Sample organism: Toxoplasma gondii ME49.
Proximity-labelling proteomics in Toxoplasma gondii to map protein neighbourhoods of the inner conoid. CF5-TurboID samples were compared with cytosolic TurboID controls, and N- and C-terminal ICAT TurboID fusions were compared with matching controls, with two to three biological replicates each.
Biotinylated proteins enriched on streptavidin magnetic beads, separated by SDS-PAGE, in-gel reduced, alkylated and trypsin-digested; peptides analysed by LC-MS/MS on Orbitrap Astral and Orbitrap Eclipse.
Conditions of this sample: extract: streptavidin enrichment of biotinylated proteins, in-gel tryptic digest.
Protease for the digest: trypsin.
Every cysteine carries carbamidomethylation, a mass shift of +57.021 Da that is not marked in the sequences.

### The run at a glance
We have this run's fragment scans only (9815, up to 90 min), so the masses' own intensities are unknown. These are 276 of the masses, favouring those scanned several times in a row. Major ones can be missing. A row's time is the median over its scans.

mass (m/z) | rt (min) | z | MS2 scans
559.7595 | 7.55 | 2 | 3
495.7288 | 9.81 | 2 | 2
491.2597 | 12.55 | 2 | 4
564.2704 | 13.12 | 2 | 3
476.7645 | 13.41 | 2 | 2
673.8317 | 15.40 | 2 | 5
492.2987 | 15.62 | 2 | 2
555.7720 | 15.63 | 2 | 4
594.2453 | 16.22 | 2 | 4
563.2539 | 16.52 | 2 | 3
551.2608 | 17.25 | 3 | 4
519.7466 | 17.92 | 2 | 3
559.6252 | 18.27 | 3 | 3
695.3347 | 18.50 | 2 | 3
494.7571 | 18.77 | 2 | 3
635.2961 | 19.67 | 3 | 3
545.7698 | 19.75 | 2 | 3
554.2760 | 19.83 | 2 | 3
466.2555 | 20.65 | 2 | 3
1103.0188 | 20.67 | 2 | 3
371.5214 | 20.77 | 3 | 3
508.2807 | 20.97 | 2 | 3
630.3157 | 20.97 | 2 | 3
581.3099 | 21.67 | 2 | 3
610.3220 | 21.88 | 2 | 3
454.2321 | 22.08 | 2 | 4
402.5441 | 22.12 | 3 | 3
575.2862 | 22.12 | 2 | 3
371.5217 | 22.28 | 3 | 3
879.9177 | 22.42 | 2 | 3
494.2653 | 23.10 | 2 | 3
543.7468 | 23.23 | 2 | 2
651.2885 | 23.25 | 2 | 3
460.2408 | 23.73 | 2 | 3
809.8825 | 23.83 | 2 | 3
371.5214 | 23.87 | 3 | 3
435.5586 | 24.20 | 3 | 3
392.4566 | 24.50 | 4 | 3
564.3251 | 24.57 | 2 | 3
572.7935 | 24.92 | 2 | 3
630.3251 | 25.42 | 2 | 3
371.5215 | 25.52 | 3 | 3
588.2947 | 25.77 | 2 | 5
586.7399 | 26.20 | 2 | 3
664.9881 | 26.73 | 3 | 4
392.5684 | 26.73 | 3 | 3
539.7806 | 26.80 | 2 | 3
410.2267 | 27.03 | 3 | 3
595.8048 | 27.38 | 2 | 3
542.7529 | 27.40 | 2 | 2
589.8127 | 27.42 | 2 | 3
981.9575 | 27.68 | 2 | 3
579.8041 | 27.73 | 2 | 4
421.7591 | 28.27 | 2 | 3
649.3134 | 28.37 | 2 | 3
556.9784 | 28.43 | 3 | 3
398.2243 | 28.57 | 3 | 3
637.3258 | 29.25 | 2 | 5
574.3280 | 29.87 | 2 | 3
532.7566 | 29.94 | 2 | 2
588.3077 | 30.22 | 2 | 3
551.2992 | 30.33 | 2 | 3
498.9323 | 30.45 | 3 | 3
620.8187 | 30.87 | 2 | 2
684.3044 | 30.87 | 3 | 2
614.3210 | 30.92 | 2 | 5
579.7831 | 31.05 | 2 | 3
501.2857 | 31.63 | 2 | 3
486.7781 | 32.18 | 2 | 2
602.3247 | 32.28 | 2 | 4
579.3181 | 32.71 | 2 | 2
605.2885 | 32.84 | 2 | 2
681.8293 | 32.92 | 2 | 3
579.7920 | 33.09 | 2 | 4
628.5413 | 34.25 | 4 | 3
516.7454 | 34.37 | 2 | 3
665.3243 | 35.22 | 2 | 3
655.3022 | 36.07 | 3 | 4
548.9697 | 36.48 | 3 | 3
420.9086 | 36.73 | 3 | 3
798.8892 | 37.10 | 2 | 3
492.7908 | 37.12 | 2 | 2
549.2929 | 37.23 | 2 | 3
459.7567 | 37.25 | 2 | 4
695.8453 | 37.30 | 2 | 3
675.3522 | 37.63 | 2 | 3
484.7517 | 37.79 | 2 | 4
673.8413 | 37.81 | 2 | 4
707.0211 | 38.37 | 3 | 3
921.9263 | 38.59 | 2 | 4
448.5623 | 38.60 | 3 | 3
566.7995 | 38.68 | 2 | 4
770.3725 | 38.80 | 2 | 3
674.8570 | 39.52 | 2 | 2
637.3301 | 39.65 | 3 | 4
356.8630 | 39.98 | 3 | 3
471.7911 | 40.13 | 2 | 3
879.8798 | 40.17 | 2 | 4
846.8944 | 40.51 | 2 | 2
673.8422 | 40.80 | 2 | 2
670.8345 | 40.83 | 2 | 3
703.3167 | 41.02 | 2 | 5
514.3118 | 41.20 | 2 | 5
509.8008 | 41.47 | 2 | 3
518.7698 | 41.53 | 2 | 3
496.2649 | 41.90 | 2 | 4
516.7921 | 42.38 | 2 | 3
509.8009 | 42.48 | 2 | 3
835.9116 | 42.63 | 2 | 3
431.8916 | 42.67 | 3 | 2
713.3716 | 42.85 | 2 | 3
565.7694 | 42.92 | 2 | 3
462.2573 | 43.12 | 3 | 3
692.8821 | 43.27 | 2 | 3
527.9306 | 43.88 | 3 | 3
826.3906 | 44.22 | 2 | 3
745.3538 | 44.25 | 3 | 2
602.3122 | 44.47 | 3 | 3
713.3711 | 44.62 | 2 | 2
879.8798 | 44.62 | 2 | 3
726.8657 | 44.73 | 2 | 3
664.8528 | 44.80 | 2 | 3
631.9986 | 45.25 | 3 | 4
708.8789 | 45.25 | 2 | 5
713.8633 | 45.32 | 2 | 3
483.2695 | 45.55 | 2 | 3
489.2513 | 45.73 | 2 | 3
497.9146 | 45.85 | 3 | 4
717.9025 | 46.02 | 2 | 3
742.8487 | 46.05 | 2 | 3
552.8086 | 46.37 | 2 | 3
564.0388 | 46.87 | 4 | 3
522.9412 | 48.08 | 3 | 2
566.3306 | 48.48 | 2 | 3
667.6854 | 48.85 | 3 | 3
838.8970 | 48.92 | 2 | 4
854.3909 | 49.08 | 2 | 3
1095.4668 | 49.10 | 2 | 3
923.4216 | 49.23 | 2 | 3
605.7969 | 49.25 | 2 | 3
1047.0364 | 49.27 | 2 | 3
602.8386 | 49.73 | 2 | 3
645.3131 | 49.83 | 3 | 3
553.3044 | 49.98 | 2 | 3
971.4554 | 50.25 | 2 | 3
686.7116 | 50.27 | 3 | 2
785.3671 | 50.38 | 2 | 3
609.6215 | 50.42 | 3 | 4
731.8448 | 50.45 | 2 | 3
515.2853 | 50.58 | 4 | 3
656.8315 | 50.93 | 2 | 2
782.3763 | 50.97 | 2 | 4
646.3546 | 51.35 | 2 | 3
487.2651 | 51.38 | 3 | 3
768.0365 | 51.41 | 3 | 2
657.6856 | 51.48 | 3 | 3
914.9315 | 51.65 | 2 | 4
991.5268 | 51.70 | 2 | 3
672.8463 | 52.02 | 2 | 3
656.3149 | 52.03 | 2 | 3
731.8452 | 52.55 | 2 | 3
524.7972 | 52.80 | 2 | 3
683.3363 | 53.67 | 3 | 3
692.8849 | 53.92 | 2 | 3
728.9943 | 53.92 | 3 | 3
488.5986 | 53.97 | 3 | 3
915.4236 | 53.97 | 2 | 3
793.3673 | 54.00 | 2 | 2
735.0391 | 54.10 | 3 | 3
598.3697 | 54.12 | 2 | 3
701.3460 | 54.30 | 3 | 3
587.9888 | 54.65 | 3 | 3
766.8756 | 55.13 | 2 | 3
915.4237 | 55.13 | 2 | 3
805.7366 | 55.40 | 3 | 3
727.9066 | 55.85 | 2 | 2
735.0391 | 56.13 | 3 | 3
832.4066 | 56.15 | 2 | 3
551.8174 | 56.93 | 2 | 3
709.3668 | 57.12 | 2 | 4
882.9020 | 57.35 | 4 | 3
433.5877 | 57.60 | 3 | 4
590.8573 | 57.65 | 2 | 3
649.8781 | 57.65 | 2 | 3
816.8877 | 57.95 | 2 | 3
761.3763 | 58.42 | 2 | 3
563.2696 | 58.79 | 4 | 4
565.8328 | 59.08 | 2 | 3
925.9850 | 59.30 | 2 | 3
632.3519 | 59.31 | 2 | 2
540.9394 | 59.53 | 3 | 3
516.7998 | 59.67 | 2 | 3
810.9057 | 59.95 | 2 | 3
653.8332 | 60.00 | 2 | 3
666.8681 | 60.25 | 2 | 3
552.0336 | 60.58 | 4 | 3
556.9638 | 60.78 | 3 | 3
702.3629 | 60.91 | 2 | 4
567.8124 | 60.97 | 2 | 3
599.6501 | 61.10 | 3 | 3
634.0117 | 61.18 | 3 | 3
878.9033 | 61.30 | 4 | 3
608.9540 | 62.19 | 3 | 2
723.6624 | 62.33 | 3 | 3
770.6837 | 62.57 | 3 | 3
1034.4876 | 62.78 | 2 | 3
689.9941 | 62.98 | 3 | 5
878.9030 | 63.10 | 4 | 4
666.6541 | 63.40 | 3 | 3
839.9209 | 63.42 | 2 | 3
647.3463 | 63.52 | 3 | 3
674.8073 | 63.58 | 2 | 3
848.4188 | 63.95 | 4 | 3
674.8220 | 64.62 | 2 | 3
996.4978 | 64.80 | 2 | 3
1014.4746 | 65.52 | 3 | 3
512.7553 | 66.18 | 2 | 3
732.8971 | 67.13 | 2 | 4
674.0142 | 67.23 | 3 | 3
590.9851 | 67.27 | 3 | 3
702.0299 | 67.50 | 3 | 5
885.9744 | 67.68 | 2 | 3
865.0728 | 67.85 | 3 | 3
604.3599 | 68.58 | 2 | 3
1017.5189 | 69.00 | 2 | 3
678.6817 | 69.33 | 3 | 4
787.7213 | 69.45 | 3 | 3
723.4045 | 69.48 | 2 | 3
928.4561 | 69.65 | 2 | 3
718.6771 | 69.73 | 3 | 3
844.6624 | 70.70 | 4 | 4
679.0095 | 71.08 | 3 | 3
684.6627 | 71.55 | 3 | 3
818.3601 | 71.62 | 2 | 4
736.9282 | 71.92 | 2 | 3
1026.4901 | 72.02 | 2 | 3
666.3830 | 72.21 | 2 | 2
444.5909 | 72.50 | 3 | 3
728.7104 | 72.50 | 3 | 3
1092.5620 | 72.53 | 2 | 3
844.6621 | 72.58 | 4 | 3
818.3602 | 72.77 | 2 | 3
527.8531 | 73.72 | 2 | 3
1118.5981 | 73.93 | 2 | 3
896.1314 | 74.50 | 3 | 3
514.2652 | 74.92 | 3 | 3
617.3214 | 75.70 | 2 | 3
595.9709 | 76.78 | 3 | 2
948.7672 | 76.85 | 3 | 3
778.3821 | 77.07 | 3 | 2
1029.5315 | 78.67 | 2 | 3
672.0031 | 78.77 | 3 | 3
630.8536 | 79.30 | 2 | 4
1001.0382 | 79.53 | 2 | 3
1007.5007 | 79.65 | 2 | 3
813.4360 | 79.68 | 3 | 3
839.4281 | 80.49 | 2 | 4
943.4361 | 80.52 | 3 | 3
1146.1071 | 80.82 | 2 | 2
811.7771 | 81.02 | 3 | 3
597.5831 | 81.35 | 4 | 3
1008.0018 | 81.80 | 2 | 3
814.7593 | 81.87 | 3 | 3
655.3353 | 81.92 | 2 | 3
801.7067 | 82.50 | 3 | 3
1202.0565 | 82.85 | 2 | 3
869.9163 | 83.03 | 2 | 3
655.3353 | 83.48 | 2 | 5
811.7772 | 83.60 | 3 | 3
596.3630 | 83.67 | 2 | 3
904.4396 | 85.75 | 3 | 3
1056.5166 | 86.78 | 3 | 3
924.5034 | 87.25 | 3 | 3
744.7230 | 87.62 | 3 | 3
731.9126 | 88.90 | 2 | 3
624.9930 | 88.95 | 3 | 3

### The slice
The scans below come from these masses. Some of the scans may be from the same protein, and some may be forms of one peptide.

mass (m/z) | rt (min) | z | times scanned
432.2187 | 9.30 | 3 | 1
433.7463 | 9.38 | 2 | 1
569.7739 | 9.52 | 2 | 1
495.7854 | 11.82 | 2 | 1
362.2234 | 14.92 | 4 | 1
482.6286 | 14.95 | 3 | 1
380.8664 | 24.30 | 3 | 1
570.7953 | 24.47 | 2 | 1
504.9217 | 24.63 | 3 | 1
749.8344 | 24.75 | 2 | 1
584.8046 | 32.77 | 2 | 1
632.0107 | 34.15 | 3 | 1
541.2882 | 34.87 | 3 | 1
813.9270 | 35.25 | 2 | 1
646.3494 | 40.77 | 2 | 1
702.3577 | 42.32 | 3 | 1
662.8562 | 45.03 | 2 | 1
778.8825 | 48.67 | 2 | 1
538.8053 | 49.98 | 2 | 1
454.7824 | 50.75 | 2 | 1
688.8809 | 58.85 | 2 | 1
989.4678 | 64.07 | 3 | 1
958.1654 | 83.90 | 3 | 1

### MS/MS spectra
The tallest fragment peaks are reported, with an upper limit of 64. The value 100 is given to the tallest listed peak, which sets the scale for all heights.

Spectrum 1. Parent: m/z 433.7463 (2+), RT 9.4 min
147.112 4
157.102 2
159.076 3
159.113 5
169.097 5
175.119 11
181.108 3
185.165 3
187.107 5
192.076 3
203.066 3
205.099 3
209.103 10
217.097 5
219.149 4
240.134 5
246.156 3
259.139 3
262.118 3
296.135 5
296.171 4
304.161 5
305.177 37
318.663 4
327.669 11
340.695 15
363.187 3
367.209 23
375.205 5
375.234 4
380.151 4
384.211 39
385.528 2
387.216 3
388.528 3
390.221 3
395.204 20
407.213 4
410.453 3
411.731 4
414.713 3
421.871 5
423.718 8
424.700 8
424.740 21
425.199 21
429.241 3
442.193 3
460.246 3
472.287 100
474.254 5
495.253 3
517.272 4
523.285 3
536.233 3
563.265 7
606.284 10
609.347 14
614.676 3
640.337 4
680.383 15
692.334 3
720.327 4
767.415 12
Top hit: VSAHPVTR
Confidence: 99%
From: Uncharacterized protein (TGME49_244470, S8GFE9)
Interpreted peaks: 175.119 y1; 375.234 y3; 472.287 y4; 609.347 y5; 305.177 y5(2+); 680.383 y6; 340.695 y6(2+); 767.415 y7; 384.211 y7(2+); 187.107 b2; 395.204 b4; 259.139 y2-NH3; 375.205 y7-H2O(2+); 169.097 b2-H2O; 240.134 b3-H2O; 159.113 a2; 367.209 a4; 424.740 prec-H2O(2+); 159.076 int. SA; 181.108 int. AH-CO; 209.103 int. AH; 296.135 int. SAH

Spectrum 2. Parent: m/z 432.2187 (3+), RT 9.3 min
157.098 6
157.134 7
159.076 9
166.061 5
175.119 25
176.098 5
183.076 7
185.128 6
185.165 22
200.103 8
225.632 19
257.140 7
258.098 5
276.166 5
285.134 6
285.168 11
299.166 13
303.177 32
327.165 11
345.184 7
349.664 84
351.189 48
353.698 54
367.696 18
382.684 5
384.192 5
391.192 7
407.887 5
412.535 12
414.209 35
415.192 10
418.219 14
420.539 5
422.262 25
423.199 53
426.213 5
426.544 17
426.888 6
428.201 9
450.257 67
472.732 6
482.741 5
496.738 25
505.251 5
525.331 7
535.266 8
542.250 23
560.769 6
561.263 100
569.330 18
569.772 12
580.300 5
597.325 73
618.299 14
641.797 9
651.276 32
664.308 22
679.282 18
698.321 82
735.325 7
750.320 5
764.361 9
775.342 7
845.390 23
Top hit: RGHVFHEEQR
Confidence: 99%
From: Translation elongation factor 2 family protein, putative (TGME49_205470, S8F5K7)
Interpreted peaks: 175.119 y1; 303.177 y2; 561.263 y4; 698.321 y5; 349.664 y5(2+); 845.390 y6; 423.199 y6(2+); 472.732 y7(2+); 569.772 y9(2+); 351.189 b3; 176.098 b3(2+); 450.257 b4; 225.632 b4(2+); 597.325 b5; 299.166 b5(2+); 367.696 b6(2+); 496.738 b8(2+); 560.769 b9(2+); 285.168 y2-H2O; 414.209 y3-H2O; 415.192 y3-NH3; 580.300 b5-NH3; 422.262 a4; 569.330 a5; 426.213 prec-H2O(3+); 426.544 prec-NH3(3+); 257.140 int. FH-CO; 285.134 int. FH

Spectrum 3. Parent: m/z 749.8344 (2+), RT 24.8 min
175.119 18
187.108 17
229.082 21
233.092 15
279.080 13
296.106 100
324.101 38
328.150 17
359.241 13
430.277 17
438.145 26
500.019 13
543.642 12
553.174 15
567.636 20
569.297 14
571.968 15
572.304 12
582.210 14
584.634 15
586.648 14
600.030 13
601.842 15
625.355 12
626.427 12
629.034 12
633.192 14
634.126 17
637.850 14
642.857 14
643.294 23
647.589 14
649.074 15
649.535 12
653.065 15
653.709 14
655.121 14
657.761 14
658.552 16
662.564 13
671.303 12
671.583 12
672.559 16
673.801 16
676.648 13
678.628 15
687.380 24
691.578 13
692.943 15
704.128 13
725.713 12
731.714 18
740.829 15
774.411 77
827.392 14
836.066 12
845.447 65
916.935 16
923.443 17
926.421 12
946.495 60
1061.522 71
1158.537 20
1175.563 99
Top hit: CYNDTASQEAALR
Confidence: 99%
From: Uncharacterized protein (TGME49_244470, S8GFE9)
Interpreted peaks: 175.119 y1; 359.241 y3; 430.277 y4; 687.380 y6; 774.411 y7; 845.447 y8; 946.495 y9; 1061.522 y10; 1175.563 y11; 324.101 b2; 438.145 b3; 553.174 b4; 1158.537 y11-NH3; 296.106 a2; 740.829 prec-H2O(2+)

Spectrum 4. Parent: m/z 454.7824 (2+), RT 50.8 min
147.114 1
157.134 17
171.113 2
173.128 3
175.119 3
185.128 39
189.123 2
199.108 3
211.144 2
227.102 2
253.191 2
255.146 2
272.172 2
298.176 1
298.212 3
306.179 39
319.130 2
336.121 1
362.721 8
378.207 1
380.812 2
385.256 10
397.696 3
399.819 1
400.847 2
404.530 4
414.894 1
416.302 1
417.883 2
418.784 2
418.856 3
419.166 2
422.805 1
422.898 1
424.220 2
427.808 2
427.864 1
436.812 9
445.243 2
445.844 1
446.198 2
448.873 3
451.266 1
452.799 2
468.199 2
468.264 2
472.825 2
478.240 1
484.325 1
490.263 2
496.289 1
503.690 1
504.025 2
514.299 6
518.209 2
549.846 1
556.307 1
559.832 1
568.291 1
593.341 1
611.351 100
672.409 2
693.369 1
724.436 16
Top hit: ALLPELPR
Confidence: 99%
From: Uncharacterized protein (TGME49_244470, S8GFE9)
Interpreted peaks: 175.119 y1; 272.172 y2; 385.256 y3; 514.299 y4; 611.351 y5; 306.179 y5(2+); 724.436 y6; 362.721 y6(2+); 185.128 b2; 298.212 b3; 255.146 y2-NH3; 496.289 y4-H2O; 593.341 y5-H2O; 157.134 a2; 199.108 int. PE-CO; 211.144 int. LP; 227.102 int. PE

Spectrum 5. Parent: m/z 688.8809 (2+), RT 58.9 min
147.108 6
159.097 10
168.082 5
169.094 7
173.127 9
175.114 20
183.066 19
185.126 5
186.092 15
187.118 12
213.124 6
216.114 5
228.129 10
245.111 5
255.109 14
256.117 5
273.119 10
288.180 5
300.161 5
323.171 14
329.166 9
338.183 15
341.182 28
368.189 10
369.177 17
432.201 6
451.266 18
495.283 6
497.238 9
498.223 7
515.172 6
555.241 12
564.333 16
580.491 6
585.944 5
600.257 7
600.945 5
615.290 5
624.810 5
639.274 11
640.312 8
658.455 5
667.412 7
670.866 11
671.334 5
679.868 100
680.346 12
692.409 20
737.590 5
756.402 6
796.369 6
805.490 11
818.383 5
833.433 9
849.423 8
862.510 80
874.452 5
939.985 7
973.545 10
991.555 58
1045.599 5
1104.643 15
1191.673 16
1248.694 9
Top hit: QGSIEGLQILYR
Confidence: 99%
From: Uncharacterized protein (TGME49_244470, S8GFE9)
Interpreted peaks: 338.183 y2; 451.266 y3; 692.409 y5; 805.490 y6; 862.510 y7; 991.555 y8; 1104.643 y9; 1191.673 y10; 1248.694 y11; 273.119 b3; 973.545 y8-H2O; 255.109 b3-H2O; 368.189 b4-H2O; 369.177 b4-NH3; 497.238 b5-H2O; 498.223 b5-NH3; 555.241 b6-NH3; 679.868 prec-H2O(2+)

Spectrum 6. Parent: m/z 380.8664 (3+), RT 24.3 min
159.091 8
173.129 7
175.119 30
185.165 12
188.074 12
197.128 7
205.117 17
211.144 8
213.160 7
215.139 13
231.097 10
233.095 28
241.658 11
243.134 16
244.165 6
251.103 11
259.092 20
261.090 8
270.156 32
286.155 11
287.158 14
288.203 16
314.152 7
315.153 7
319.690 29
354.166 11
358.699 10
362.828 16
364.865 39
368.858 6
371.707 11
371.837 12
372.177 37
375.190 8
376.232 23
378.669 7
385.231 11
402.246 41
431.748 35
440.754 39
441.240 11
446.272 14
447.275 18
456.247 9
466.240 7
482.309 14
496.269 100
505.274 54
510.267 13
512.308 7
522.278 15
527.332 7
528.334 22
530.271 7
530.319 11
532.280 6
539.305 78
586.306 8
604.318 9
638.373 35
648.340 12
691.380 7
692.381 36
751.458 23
Top hit: MEELVHNIR
Confidence: 99%
From: Translation elongation factor 2 family protein, putative (TGME49_205470, S8F5K7)
Interpreted peaks: 175.119 y1; 288.203 y2; 402.246 y3; 539.305 y4; 270.156 y4(2+); 638.373 y5; 319.690 y5(2+); 751.458 y6; 376.232 y6(2+); 440.754 y7(2+); 505.274 y8(2+); 261.090 b2; 522.278 y4-NH3; 431.748 y7-H2O(2+); 496.269 y8-H2O(2+); 233.095 a2; 375.190 prec-NH3(3+); 185.165 int. LV-CO; 213.160 int. LV; 215.139 int. EL-CO; 231.097 int. EE-CO; 243.134 int. EL; 259.092 int. EE; 354.166 int. EEL-H2O; 372.177 int. EEL

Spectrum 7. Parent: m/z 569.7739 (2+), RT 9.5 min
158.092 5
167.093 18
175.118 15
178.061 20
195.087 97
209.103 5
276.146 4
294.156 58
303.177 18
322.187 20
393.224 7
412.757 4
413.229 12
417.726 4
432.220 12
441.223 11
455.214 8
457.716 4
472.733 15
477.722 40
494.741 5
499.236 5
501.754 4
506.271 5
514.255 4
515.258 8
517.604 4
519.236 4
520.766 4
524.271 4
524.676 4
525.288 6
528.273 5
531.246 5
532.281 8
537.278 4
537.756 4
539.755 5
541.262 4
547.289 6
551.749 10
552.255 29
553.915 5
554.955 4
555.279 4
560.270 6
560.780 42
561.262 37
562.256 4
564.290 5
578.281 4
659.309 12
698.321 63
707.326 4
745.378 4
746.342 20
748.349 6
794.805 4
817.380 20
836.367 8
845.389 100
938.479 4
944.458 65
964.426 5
Relative to scan 2, this peptide measures about 156.10 Da lighter. Recurring here: scan 2's y1, y2, y4, y5, y6 and y7(2+). Shifted by that mass: that scan's b3 to 195.087 (b2 here), b4 to 294.156 (b3 here), b5 to 441.223 (b4 here).
Top hit: GHVFHEEQR
Confidence: 99%
From: Translation elongation factor 2 family protein, putative (TGME49_205470, S8F5K7)
Interpreted peaks: 175.118 y1; 303.177 y2; 432.220 y3; 561.262 y4; 698.321 y5; 845.389 y6; 944.458 y7; 472.733 y7(2+); 541.262 y8(2+); 195.087 b2; 294.156 b3; 441.223 b4; 578.281 b5; 707.326 b6; 836.367 b7; 964.426 b8; 158.092 y1-NH3; 276.146 b3-H2O; 560.270 b5-H2O; 167.093 a2; 413.229 a4

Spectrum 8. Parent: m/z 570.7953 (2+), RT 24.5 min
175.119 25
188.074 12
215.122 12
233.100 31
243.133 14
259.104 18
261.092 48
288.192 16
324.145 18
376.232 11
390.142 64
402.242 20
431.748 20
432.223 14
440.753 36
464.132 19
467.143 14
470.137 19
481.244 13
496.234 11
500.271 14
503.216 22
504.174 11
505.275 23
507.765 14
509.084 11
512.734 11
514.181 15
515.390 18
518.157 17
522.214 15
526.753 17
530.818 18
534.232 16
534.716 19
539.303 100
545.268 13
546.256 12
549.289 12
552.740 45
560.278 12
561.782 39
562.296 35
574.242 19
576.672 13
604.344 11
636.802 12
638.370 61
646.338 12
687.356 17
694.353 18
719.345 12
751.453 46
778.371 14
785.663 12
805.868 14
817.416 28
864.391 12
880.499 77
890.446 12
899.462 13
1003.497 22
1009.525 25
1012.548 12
Same neutral mass as scan 6, in a different charge state and at about the same time. Shared peaks include that scan's y1, y3, y4, y5, y6, y6(2+), y7(2+) and y8(2+).
Top hit: MEELVHNIR
Confidence: 99%
From: Translation elongation factor 2 family protein, putative (TGME49_205470, S8F5K7)
Interpreted peaks: 175.119 y1; 402.242 y3; 539.303 y4; 638.370 y5; 751.453 y6; 376.232 y6(2+); 880.499 y7; 440.753 y7(2+); 505.275 y8(2+); 261.092 b2; 503.216 b4; 431.748 y7-H2O(2+); 233.100 a2; 561.782 prec-H2O(2+); 243.133 int. EL

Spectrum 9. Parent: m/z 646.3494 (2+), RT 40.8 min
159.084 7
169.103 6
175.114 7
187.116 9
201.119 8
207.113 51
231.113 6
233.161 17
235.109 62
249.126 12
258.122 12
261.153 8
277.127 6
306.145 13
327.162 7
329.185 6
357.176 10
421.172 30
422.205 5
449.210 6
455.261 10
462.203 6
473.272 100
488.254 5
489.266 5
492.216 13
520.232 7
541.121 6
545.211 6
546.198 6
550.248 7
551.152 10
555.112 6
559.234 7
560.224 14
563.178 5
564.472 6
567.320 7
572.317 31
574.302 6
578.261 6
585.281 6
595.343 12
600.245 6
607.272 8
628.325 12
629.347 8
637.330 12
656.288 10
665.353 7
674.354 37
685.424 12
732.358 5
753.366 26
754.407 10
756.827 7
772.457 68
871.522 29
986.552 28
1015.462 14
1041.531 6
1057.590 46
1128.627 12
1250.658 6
Top hit: YAADVSLVPGTAK
Confidence: 99%
From: Uncharacterized protein (TGME49_244470, S8GFE9)
Interpreted peaks: 473.272 y5; 685.424 y7; 772.457 y8; 871.522 y9; 986.552 y10; 1057.590 y11; 1128.627 y12; 235.109 b2; 306.145 b3; 421.172 b4; 607.272 b6; 455.261 y5-H2O; 207.113 a2; 357.176 int. AADV

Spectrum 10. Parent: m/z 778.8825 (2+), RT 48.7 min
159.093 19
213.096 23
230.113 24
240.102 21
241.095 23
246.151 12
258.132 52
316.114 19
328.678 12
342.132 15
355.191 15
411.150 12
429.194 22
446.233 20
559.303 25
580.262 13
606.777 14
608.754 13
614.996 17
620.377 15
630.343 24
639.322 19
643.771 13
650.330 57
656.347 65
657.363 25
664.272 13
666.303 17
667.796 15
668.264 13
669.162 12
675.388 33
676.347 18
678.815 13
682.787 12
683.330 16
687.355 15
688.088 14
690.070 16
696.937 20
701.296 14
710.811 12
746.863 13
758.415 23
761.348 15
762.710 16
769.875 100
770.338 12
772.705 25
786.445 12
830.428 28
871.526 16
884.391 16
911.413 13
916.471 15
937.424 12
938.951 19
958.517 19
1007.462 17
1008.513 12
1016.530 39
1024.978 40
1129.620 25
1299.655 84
Top hit: QEPDESLQALAEAR
Confidence: 90%
From: Uncharacterized protein (TGME49_244470, S8GFE9)
Interpreted peaks: 246.151 y2; 446.233 y4; 758.415 y7; 958.517 y9; 1299.655 y12; 650.330 y12(2+); 240.102 b2-H2O; 668.264 b6-H2O; 230.113 a2; 769.875 prec-H2O(2+)

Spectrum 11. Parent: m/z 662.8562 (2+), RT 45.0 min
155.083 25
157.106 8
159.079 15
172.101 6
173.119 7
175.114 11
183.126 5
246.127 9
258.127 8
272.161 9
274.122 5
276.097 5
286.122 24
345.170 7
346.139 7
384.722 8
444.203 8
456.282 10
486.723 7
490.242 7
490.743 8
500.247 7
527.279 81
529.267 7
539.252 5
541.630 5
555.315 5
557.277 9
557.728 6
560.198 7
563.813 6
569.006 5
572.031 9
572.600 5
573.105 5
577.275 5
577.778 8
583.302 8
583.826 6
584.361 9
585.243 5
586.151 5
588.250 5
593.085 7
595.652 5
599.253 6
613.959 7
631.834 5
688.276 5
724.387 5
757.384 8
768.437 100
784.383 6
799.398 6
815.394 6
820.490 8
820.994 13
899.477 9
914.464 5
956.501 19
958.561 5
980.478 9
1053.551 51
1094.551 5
Top hit: SALPGMPSQPLAR
Confidence: 99%
From: Uncharacterized protein (TGME49_244470, S8GFE9)
Interpreted peaks: 768.437 y7; 384.722 y7(2+); 899.477 y8; 956.501 y9; 1053.551 y10; 527.279 y10(2+); 583.826 y11(2+); 159.079 b2; 272.161 b3; 557.277 b6; 155.083 int. PG; 286.122 int. PGM

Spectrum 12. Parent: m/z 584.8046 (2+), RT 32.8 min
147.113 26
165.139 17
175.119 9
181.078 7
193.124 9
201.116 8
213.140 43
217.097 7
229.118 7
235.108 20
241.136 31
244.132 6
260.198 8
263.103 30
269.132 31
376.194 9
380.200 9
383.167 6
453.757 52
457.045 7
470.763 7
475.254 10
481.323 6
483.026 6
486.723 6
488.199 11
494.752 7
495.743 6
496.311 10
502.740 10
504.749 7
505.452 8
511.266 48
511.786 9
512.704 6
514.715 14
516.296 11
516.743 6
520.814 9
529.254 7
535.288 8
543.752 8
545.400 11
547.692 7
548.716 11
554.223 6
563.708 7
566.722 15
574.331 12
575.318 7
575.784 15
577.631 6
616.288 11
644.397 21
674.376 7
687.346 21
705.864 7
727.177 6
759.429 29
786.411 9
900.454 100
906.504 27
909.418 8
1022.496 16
Top hit: FDFDKNAALK
Confidence: 99%
From: Translation elongation factor 2 family protein, putative (TGME49_205470, S8F5K7)
Interpreted peaks: 147.113 y1; 260.198 y2; 759.429 y7; 906.504 y8; 453.757 y8(2+); 511.266 y9(2+); 263.103 b2; 909.418 b8; 1022.496 b9; 502.740 b9-H2O(2+); 235.108 a2

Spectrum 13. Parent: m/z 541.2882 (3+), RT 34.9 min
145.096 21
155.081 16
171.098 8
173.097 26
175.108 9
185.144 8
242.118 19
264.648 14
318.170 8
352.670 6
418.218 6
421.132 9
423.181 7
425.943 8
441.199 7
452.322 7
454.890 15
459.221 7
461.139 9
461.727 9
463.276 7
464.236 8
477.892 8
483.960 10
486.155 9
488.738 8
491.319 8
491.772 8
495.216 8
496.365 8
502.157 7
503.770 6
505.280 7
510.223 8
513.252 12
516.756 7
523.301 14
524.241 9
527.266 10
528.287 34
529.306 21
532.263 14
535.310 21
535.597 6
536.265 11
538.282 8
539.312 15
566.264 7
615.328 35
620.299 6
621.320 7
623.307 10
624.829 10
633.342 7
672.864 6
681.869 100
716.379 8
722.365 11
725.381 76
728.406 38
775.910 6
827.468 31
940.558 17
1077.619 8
Top hit: ATSPGMHLVLSPQQR
Confidence: 99%
From: Uncharacterized protein (TGME49_244470, S8GFE9)
Interpreted peaks: 528.287 y4; 264.648 y4(2+); 728.406 y6; 827.468 y7; 940.558 y8; 1077.619 y9; 539.312 y9(2+); 633.342 y11(2+); 681.869 y12(2+); 725.381 y13(2+); 775.910 y14(2+); 624.829 y11-NH3(2+); 672.864 y12-H2O(2+); 716.379 y13-H2O(2+); 155.081 b2-H2O; 145.096 a2; 423.181 int. PGMH; 536.265 int. PGMHL

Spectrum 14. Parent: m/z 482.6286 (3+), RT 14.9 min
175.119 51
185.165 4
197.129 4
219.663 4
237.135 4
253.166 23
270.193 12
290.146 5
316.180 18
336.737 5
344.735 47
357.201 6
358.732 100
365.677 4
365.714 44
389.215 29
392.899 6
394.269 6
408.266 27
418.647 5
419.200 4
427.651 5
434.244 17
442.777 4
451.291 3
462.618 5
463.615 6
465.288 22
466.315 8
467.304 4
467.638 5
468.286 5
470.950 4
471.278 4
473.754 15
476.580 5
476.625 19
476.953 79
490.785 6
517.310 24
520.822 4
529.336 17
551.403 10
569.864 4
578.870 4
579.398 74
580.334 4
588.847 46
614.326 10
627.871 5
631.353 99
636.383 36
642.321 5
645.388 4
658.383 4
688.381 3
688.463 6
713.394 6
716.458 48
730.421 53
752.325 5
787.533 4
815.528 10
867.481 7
Top hit: IRPVLHVNKVDR
Confidence: 99%
From: Translation elongation factor 2 family protein, putative (TGME49_205470, S8F5K7)
Interpreted peaks: 175.119 y1; 290.146 y2; 389.215 y3; 517.310 y4; 631.353 y5; 316.180 y5(2+); 730.421 y6; 365.714 y6(2+); 867.481 y7; 434.244 y7(2+); 490.785 y8(2+); 588.847 y10(2+); 392.899 y10(3+); 270.193 b2; 466.315 b4; 579.398 b5; 716.458 b6; 358.732 b6(2+); 815.528 b7; 408.266 b7(2+); 465.288 b8(2+); 529.336 b9(2+); 578.870 b10(2+); 636.383 b11(2+); 614.326 y5-NH3; 713.394 y6-NH3; 357.201 y6-NH3(2+); 580.334 y10-NH3(2+); 658.383 y11-NH3(2+); 253.166 b2-NH3; 520.822 b9-NH3(2+); 569.864 b10-H2O(2+); 627.871 b11-NH3(2+); 551.403 a5; 688.463 a6; 787.533 a7; 476.625 prec-H2O(3+); 476.953 prec-NH3(3+); 197.129 int. PV; 237.135 int. HV

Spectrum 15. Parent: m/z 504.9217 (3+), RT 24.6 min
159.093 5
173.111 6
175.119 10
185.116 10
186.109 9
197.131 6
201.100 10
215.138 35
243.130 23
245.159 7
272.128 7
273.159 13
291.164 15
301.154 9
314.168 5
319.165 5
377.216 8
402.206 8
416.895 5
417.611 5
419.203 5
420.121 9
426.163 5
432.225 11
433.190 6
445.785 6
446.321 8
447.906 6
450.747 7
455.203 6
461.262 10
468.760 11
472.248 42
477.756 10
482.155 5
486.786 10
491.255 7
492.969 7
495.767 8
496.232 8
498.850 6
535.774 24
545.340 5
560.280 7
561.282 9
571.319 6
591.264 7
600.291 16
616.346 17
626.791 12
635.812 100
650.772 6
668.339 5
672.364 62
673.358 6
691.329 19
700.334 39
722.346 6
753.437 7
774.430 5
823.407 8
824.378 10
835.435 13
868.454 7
Top hit: LEAEAMDHALKER
Confidence: 99%
From: Uncharacterized protein (TGME49_244470, S8GFE9)
Interpreted peaks: 175.119 y1; 545.340 y4; 753.437 y6; 377.216 y6(2+); 868.454 y7; 535.774 y9(2+); 600.291 y10(2+); 635.812 y11(2+); 700.334 y12(2+); 243.130 b2; 314.168 b3; 491.255 y8-H2O(2+); 691.329 y12-H2O(2+); 496.232 b5-H2O; 215.138 a2

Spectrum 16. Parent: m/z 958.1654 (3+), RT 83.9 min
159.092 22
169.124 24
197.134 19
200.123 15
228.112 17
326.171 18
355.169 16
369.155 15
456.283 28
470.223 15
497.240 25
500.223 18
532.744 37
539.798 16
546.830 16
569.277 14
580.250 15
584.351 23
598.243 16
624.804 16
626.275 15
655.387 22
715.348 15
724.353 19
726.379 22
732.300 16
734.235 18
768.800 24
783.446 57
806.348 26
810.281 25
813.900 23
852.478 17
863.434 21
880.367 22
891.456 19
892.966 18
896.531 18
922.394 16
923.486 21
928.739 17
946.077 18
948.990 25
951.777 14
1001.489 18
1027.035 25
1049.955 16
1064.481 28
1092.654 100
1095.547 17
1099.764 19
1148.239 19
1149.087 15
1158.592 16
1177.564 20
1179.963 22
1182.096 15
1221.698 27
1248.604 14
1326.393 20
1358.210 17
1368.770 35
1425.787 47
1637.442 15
Top hit: QPCPDPGAGIALAQAGFEPVLGAAGAPALR
Confidence: 80%
Not ruled out: PQCPDPGAGIALAQAGFEPVLGAAGAPALR (prob. 10%)
Two adjacent residues could be the other way round.
From: Uncharacterized protein (TGME49_244470, S8GFE9), if the peptide is right
Interpreted peaks, taking the likeliest candidate: 584.351 y6; 655.387 y7; 783.446 y9; 896.531 y10; 1092.654 y12; 546.830 y12(2+); 1221.698 y13; 1368.770 y14; 1425.787 y15; 880.367 b9; 1064.481 b11; 1177.564 b12; 1248.604 b13; 326.171 int. EPV

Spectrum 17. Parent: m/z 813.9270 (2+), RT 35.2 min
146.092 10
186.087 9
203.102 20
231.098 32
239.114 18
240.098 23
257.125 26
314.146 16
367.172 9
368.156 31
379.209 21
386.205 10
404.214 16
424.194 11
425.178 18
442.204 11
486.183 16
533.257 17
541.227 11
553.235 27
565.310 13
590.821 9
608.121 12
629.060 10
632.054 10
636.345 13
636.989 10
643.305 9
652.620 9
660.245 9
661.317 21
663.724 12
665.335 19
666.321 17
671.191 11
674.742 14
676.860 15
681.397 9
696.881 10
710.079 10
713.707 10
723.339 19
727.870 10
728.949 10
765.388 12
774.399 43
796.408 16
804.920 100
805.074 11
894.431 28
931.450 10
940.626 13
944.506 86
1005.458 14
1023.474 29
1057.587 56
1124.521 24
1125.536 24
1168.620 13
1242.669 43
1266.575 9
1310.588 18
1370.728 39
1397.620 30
Top hit: QQQGQLGLLQEQEK
Confidence: 99%
From: Uncharacterized protein (TGME49_244470, S8GFE9)
Interpreted peaks: 404.214 y3; 533.257 y4; 661.317 y5; 774.399 y6; 944.506 y8; 1057.587 y9; 1242.669 y11; 1370.728 y12; 257.125 b2; 442.204 b4; 386.205 y3-H2O; 643.305 y5-H2O; 1168.620 y10-NH3; 676.860 y12-H2O(2+); 239.114 b2-H2O; 240.098 b2-NH3; 367.172 b3-H2O; 368.156 b3-NH3; 424.194 b4-H2O; 425.178 b4-NH3; 553.235 b5-NH3; 665.335 b6-H2O; 666.321 b6-NH3; 723.339 b7-NH3; 804.920 prec-H2O(2+); 186.087 int. QG; 314.146 int. QQG
Probably co-isolated: TESGETEEEASVFGR/2 at m/z 814.36, with 231.098 b2; 379.209 y3; 565.310 y5; 636.345 y6; 765.388 y7; 894.431 y8; 1023.474 y9; 1124.521 y10; 1310.588 y12; 1397.620 y13

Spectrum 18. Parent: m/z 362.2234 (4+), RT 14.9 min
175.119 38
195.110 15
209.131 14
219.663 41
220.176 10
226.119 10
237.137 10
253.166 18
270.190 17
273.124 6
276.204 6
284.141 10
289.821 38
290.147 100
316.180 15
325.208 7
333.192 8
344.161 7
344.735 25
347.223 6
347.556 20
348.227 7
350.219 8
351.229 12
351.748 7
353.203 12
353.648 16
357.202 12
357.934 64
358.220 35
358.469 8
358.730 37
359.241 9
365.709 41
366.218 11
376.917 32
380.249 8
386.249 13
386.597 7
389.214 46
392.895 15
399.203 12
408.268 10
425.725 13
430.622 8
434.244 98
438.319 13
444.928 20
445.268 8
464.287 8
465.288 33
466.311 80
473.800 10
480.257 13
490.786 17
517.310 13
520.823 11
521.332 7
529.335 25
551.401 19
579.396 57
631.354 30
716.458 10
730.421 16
The same neutral mass as scan 14, at another charge and at about the same time. Shared peaks include scan 14's y4, y5, y5(2+), y6, y6(2+), y7(2+), y8(2+) and y10(3+).
Top hit: IRPVLHVNKVDR
Confidence: 99%
From: Translation elongation factor 2 family protein, putative (TGME49_205470, S8F5K7)
Interpreted peaks: 175.119 y1; 290.147 y2; 389.214 y3; 195.110 y3(2+); 517.310 y4; 631.354 y5; 316.180 y5(2+); 730.421 y6; 365.709 y6(2+); 434.244 y7(2+); 490.786 y8(2+); 392.895 y10(3+); 444.928 y11(3+); 270.190 b2; 466.311 b4; 579.396 b5; 716.458 b6; 358.730 b6(2+); 408.268 b7(2+); 465.288 b8(2+); 529.335 b9(2+); 386.249 b10(3+); 273.124 y2-NH3; 357.202 y6-NH3(2+); 425.725 y7-NH3(2+); 253.166 b2-NH3; 350.219 b3-NH3; 520.823 b9-NH3(2+); 438.319 a4; 551.401 a5; 237.137 int. HV

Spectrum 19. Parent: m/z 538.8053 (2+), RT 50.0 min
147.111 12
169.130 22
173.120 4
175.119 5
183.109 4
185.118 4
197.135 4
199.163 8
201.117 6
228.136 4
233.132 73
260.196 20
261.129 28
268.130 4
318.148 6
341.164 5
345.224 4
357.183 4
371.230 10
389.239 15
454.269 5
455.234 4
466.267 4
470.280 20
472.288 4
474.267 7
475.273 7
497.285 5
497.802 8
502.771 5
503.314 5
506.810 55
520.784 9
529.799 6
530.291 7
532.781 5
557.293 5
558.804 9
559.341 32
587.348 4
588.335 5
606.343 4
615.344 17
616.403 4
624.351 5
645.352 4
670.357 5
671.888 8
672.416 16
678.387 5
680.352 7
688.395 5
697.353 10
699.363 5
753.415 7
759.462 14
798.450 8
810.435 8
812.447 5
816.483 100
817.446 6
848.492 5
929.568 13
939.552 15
Top hit: M[+15.9949]LGSLGIELK
Confidence: 99%
From: Translation elongation factor 2 family protein, putative (TGME49_205470, S8F5K7)
Interpreted peaks: 147.111 y1; 260.196 y2; 389.239 y3; 559.341 y5; 672.416 y6; 759.462 y7; 816.483 y8; 929.568 y9; 261.129 b2; 318.148 b3; 371.230 y3-H2O; 454.269 b5-CH4SO; 670.357 b7-H2O; 753.415 b8-CH4SO; 233.132 a2; 529.799 prec-H2O(2+); 530.291 prec-NH3(2+)
Probably co-isolated: ILVKNDELTLEGIR/3 at m/z 538.31, with 175.119 y1; 345.224 y3; 474.267 y4; 587.348 y5; 688.395 y6; 812.447 b7

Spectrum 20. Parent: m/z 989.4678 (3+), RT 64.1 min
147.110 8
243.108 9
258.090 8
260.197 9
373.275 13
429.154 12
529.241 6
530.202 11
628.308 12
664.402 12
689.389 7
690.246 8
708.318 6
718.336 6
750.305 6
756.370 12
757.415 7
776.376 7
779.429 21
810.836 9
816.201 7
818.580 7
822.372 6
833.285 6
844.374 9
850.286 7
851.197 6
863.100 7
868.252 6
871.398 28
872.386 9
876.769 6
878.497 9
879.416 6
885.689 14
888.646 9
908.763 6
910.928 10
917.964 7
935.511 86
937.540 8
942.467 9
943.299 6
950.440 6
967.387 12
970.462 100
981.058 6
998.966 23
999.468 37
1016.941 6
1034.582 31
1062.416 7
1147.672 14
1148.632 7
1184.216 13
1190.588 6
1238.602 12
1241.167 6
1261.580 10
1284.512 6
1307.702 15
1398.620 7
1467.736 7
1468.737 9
Top hit: YVEHVQDVPCGNTCCLVGVDQYLLK
Confidence: 99%
From: Translation elongation factor 2 family protein, putative (TGME49_205470, S8F5K7)
Interpreted peaks: 147.110 y1; 260.197 y2; 664.402 y5; 779.429 y6; 878.497 y7; 935.511 y8; 1034.582 y9; 1147.672 y10; 1307.702 y11; 1467.736 y12; 950.440 y16(2+); 998.966 y17(2+); 529.241 b4; 628.308 b5; 756.370 b6; 871.398 b7; 970.462 b8; 1398.620 b12; 776.376 y13-NH3(2+); 942.467 a8; 258.090 int. PC; 429.154 int. PCGN; 530.202 int. PCGNT; 999.468 y17(2+) isotope; 1468.737 y12 isotope

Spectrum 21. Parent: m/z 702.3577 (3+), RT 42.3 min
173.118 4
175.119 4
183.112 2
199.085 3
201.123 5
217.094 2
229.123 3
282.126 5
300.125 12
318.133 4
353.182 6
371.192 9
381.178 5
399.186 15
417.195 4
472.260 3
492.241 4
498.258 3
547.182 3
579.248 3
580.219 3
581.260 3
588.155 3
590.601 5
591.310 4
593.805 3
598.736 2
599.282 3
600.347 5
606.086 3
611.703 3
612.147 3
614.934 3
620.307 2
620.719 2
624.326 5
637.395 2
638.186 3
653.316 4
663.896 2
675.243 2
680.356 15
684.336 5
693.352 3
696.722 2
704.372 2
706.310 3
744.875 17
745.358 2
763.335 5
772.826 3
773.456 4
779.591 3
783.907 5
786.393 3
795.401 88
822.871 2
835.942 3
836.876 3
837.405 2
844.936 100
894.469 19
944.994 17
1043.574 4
Top hit: ESTVVTECRPEILVTSER
Confidence: 99%
From: Uncharacterized protein (TGME49_244470, S8GFE9)
Interpreted peaks: 175.119 y1; 492.241 y4; 591.310 y5; 1043.574 y9; 600.347 y10(2+); 680.356 y11(2+); 744.875 y12(2+); 795.401 y13(2+); 844.936 y14(2+); 894.469 y15(2+); 944.994 y16(2+); 318.133 b3; 417.195 b4; 786.393 y13-H2O(2+); 399.186 b4-H2O; 498.258 b5-H2O; 183.112 int. TV-H2O; 201.123 int. TV

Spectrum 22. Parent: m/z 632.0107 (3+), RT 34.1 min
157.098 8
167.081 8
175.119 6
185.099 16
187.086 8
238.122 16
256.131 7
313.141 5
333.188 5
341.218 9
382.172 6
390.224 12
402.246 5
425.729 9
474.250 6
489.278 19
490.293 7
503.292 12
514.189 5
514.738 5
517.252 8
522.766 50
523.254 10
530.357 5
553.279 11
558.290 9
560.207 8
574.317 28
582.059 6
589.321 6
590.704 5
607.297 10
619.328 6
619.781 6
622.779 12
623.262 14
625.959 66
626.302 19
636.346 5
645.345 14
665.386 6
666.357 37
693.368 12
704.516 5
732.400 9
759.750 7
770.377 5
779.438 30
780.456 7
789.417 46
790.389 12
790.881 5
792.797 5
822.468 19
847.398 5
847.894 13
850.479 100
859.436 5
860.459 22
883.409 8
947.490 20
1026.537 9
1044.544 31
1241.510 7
Top hit: RPSPDLLAPSAGSAATVQR
Confidence: 99%
From: Uncharacterized protein (TGME49_244470, S8GFE9)
Interpreted peaks: 175.119 y1; 402.246 y3; 503.292 y4; 732.400 y7; 789.417 y8; 860.459 y9; 947.490 y10; 474.250 y10(2+); 1044.544 y11; 558.290 y12(2+); 553.279 b5; 666.357 b6; 779.438 b7; 390.224 b7(2+); 850.479 b8; 1026.537 y11-H2O; 256.131 int. APS

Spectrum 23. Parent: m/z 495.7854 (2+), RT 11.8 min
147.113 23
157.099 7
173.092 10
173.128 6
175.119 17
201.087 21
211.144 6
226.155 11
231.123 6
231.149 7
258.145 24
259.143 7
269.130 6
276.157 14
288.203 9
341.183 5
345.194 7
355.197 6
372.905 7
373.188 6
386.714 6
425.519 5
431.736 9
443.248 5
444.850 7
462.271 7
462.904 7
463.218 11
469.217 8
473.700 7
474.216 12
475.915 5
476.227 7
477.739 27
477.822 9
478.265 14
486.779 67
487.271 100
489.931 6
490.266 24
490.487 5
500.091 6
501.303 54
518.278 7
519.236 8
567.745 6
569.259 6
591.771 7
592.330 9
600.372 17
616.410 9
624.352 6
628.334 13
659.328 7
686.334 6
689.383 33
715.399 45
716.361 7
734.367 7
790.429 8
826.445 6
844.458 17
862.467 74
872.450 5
Top hit: KFDVPKEK
Confidence: 99%
From: Translation elongation factor 2 family protein, putative (TGME49_205470, S8F5K7)
Interpreted peaks: 147.113 y1; 276.157 y2; 501.303 y4; 600.372 y5; 715.399 y6; 862.467 y7; 431.736 y7(2+); 490.266 b4; 844.458 b7; 258.145 y2-H2O; 259.143 b2-NH3; 373.188 b3-H2O; 826.445 b7-H2O; 462.271 a4; 486.779 prec-H2O(2+); 487.271 prec-NH3(2+); 226.155 int. PK; 355.197 int. PKE

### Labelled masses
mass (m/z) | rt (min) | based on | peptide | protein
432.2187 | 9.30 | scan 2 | RGHVFHEEQR | Translation elongation factor 2 family protein, putative (S8F5K7)
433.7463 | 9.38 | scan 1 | VSAHPVTR | Uncharacterized protein (S8GFE9)
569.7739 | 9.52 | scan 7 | GHVFHEEQR | Translation elongation factor 2 family protein, putative (S8F5K7)
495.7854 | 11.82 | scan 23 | KFDVPKEK | Translation elongation factor 2 family protein, putative (S8F5K7)
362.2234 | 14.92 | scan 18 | IRPVLHVNKVDR | Translation elongation factor 2 family protein, putative (S8F5K7)
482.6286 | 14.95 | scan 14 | IRPVLHVNKVDR | Translation elongation factor 2 family protein, putative (S8F5K7)
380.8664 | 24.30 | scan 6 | MEELVHNIR | Translation elongation factor 2 family protein, putative (S8F5K7)
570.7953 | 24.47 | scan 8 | MEELVHNIR | Translation elongation factor 2 family protein, putative (S8F5K7)
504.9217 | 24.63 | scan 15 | LEAEAMDHALKER | Uncharacterized protein (S8GFE9)
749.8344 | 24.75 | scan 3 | CYNDTASQEAALR | Uncharacterized protein (S8GFE9)
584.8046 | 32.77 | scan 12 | FDFDKNAALK | Translation elongation factor 2 family protein, putative (S8F5K7)
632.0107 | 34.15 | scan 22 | RPSPDLLAPSAGSAATVQR | Uncharacterized protein (S8GFE9)
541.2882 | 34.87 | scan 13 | ATSPGMHLVLSPQQR | Uncharacterized protein (S8GFE9)
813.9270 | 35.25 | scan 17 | QQQGQLGLLQEQEK | Uncharacterized protein (S8GFE9)
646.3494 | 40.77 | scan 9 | YAADVSLVPGTAK | Uncharacterized protein (S8GFE9)
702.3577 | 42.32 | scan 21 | ESTVVTECRPEILVTSER | Uncharacterized protein (S8GFE9)
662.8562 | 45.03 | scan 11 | SALPGMPSQPLAR | Uncharacterized protein (S8GFE9)
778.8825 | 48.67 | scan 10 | QEPDESLQALAEAR | Uncharacterized protein (S8GFE9)
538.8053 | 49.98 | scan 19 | M[+15.9949]LGSLGIELK | Translation elongation factor 2 family protein, putative (S8F5K7)
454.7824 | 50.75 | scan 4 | ALLPELPR | Uncharacterized protein (S8GFE9)
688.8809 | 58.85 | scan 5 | QGSIEGLQILYR | Uncharacterized protein (S8GFE9)
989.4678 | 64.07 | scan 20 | YVEHVQDVPCGNTCCLVGVDQYLLK | Translation elongation factor 2 family protein, putative (S8F5K7)
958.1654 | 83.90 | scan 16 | QPCPDPGAGIALAQAGFEPVLGAAGAPALR (uncertain) | Uncharacterized protein (S8GFE9), if the peptide is right

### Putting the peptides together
- Scans 1, 3, 4, 5, 9, 10, 11, 13, 15, 17, 21 and 22: 12 peptides of Uncharacterized protein (TGME49_244470, S8GFE9). These scans cover residues 91-103, 155-172, 214-221, 283-295, 475-487, 504-522, 531-559, 640-651, 843-856, 876-888 and 916-923 of its 2595 residues. Scan 16 may belong here too.
- Scans 2, 6, 7, 8, 12, 14, 18, 19, 20 and 23: 8 peptides of Translation elongation factor 2 family protein, putative (TGME49_205470, S8F5K7). These scans cover residues 265-276, 346-353, 409-418, 551-575, 733-742, 861-870 and 925-933 of its 952 residues.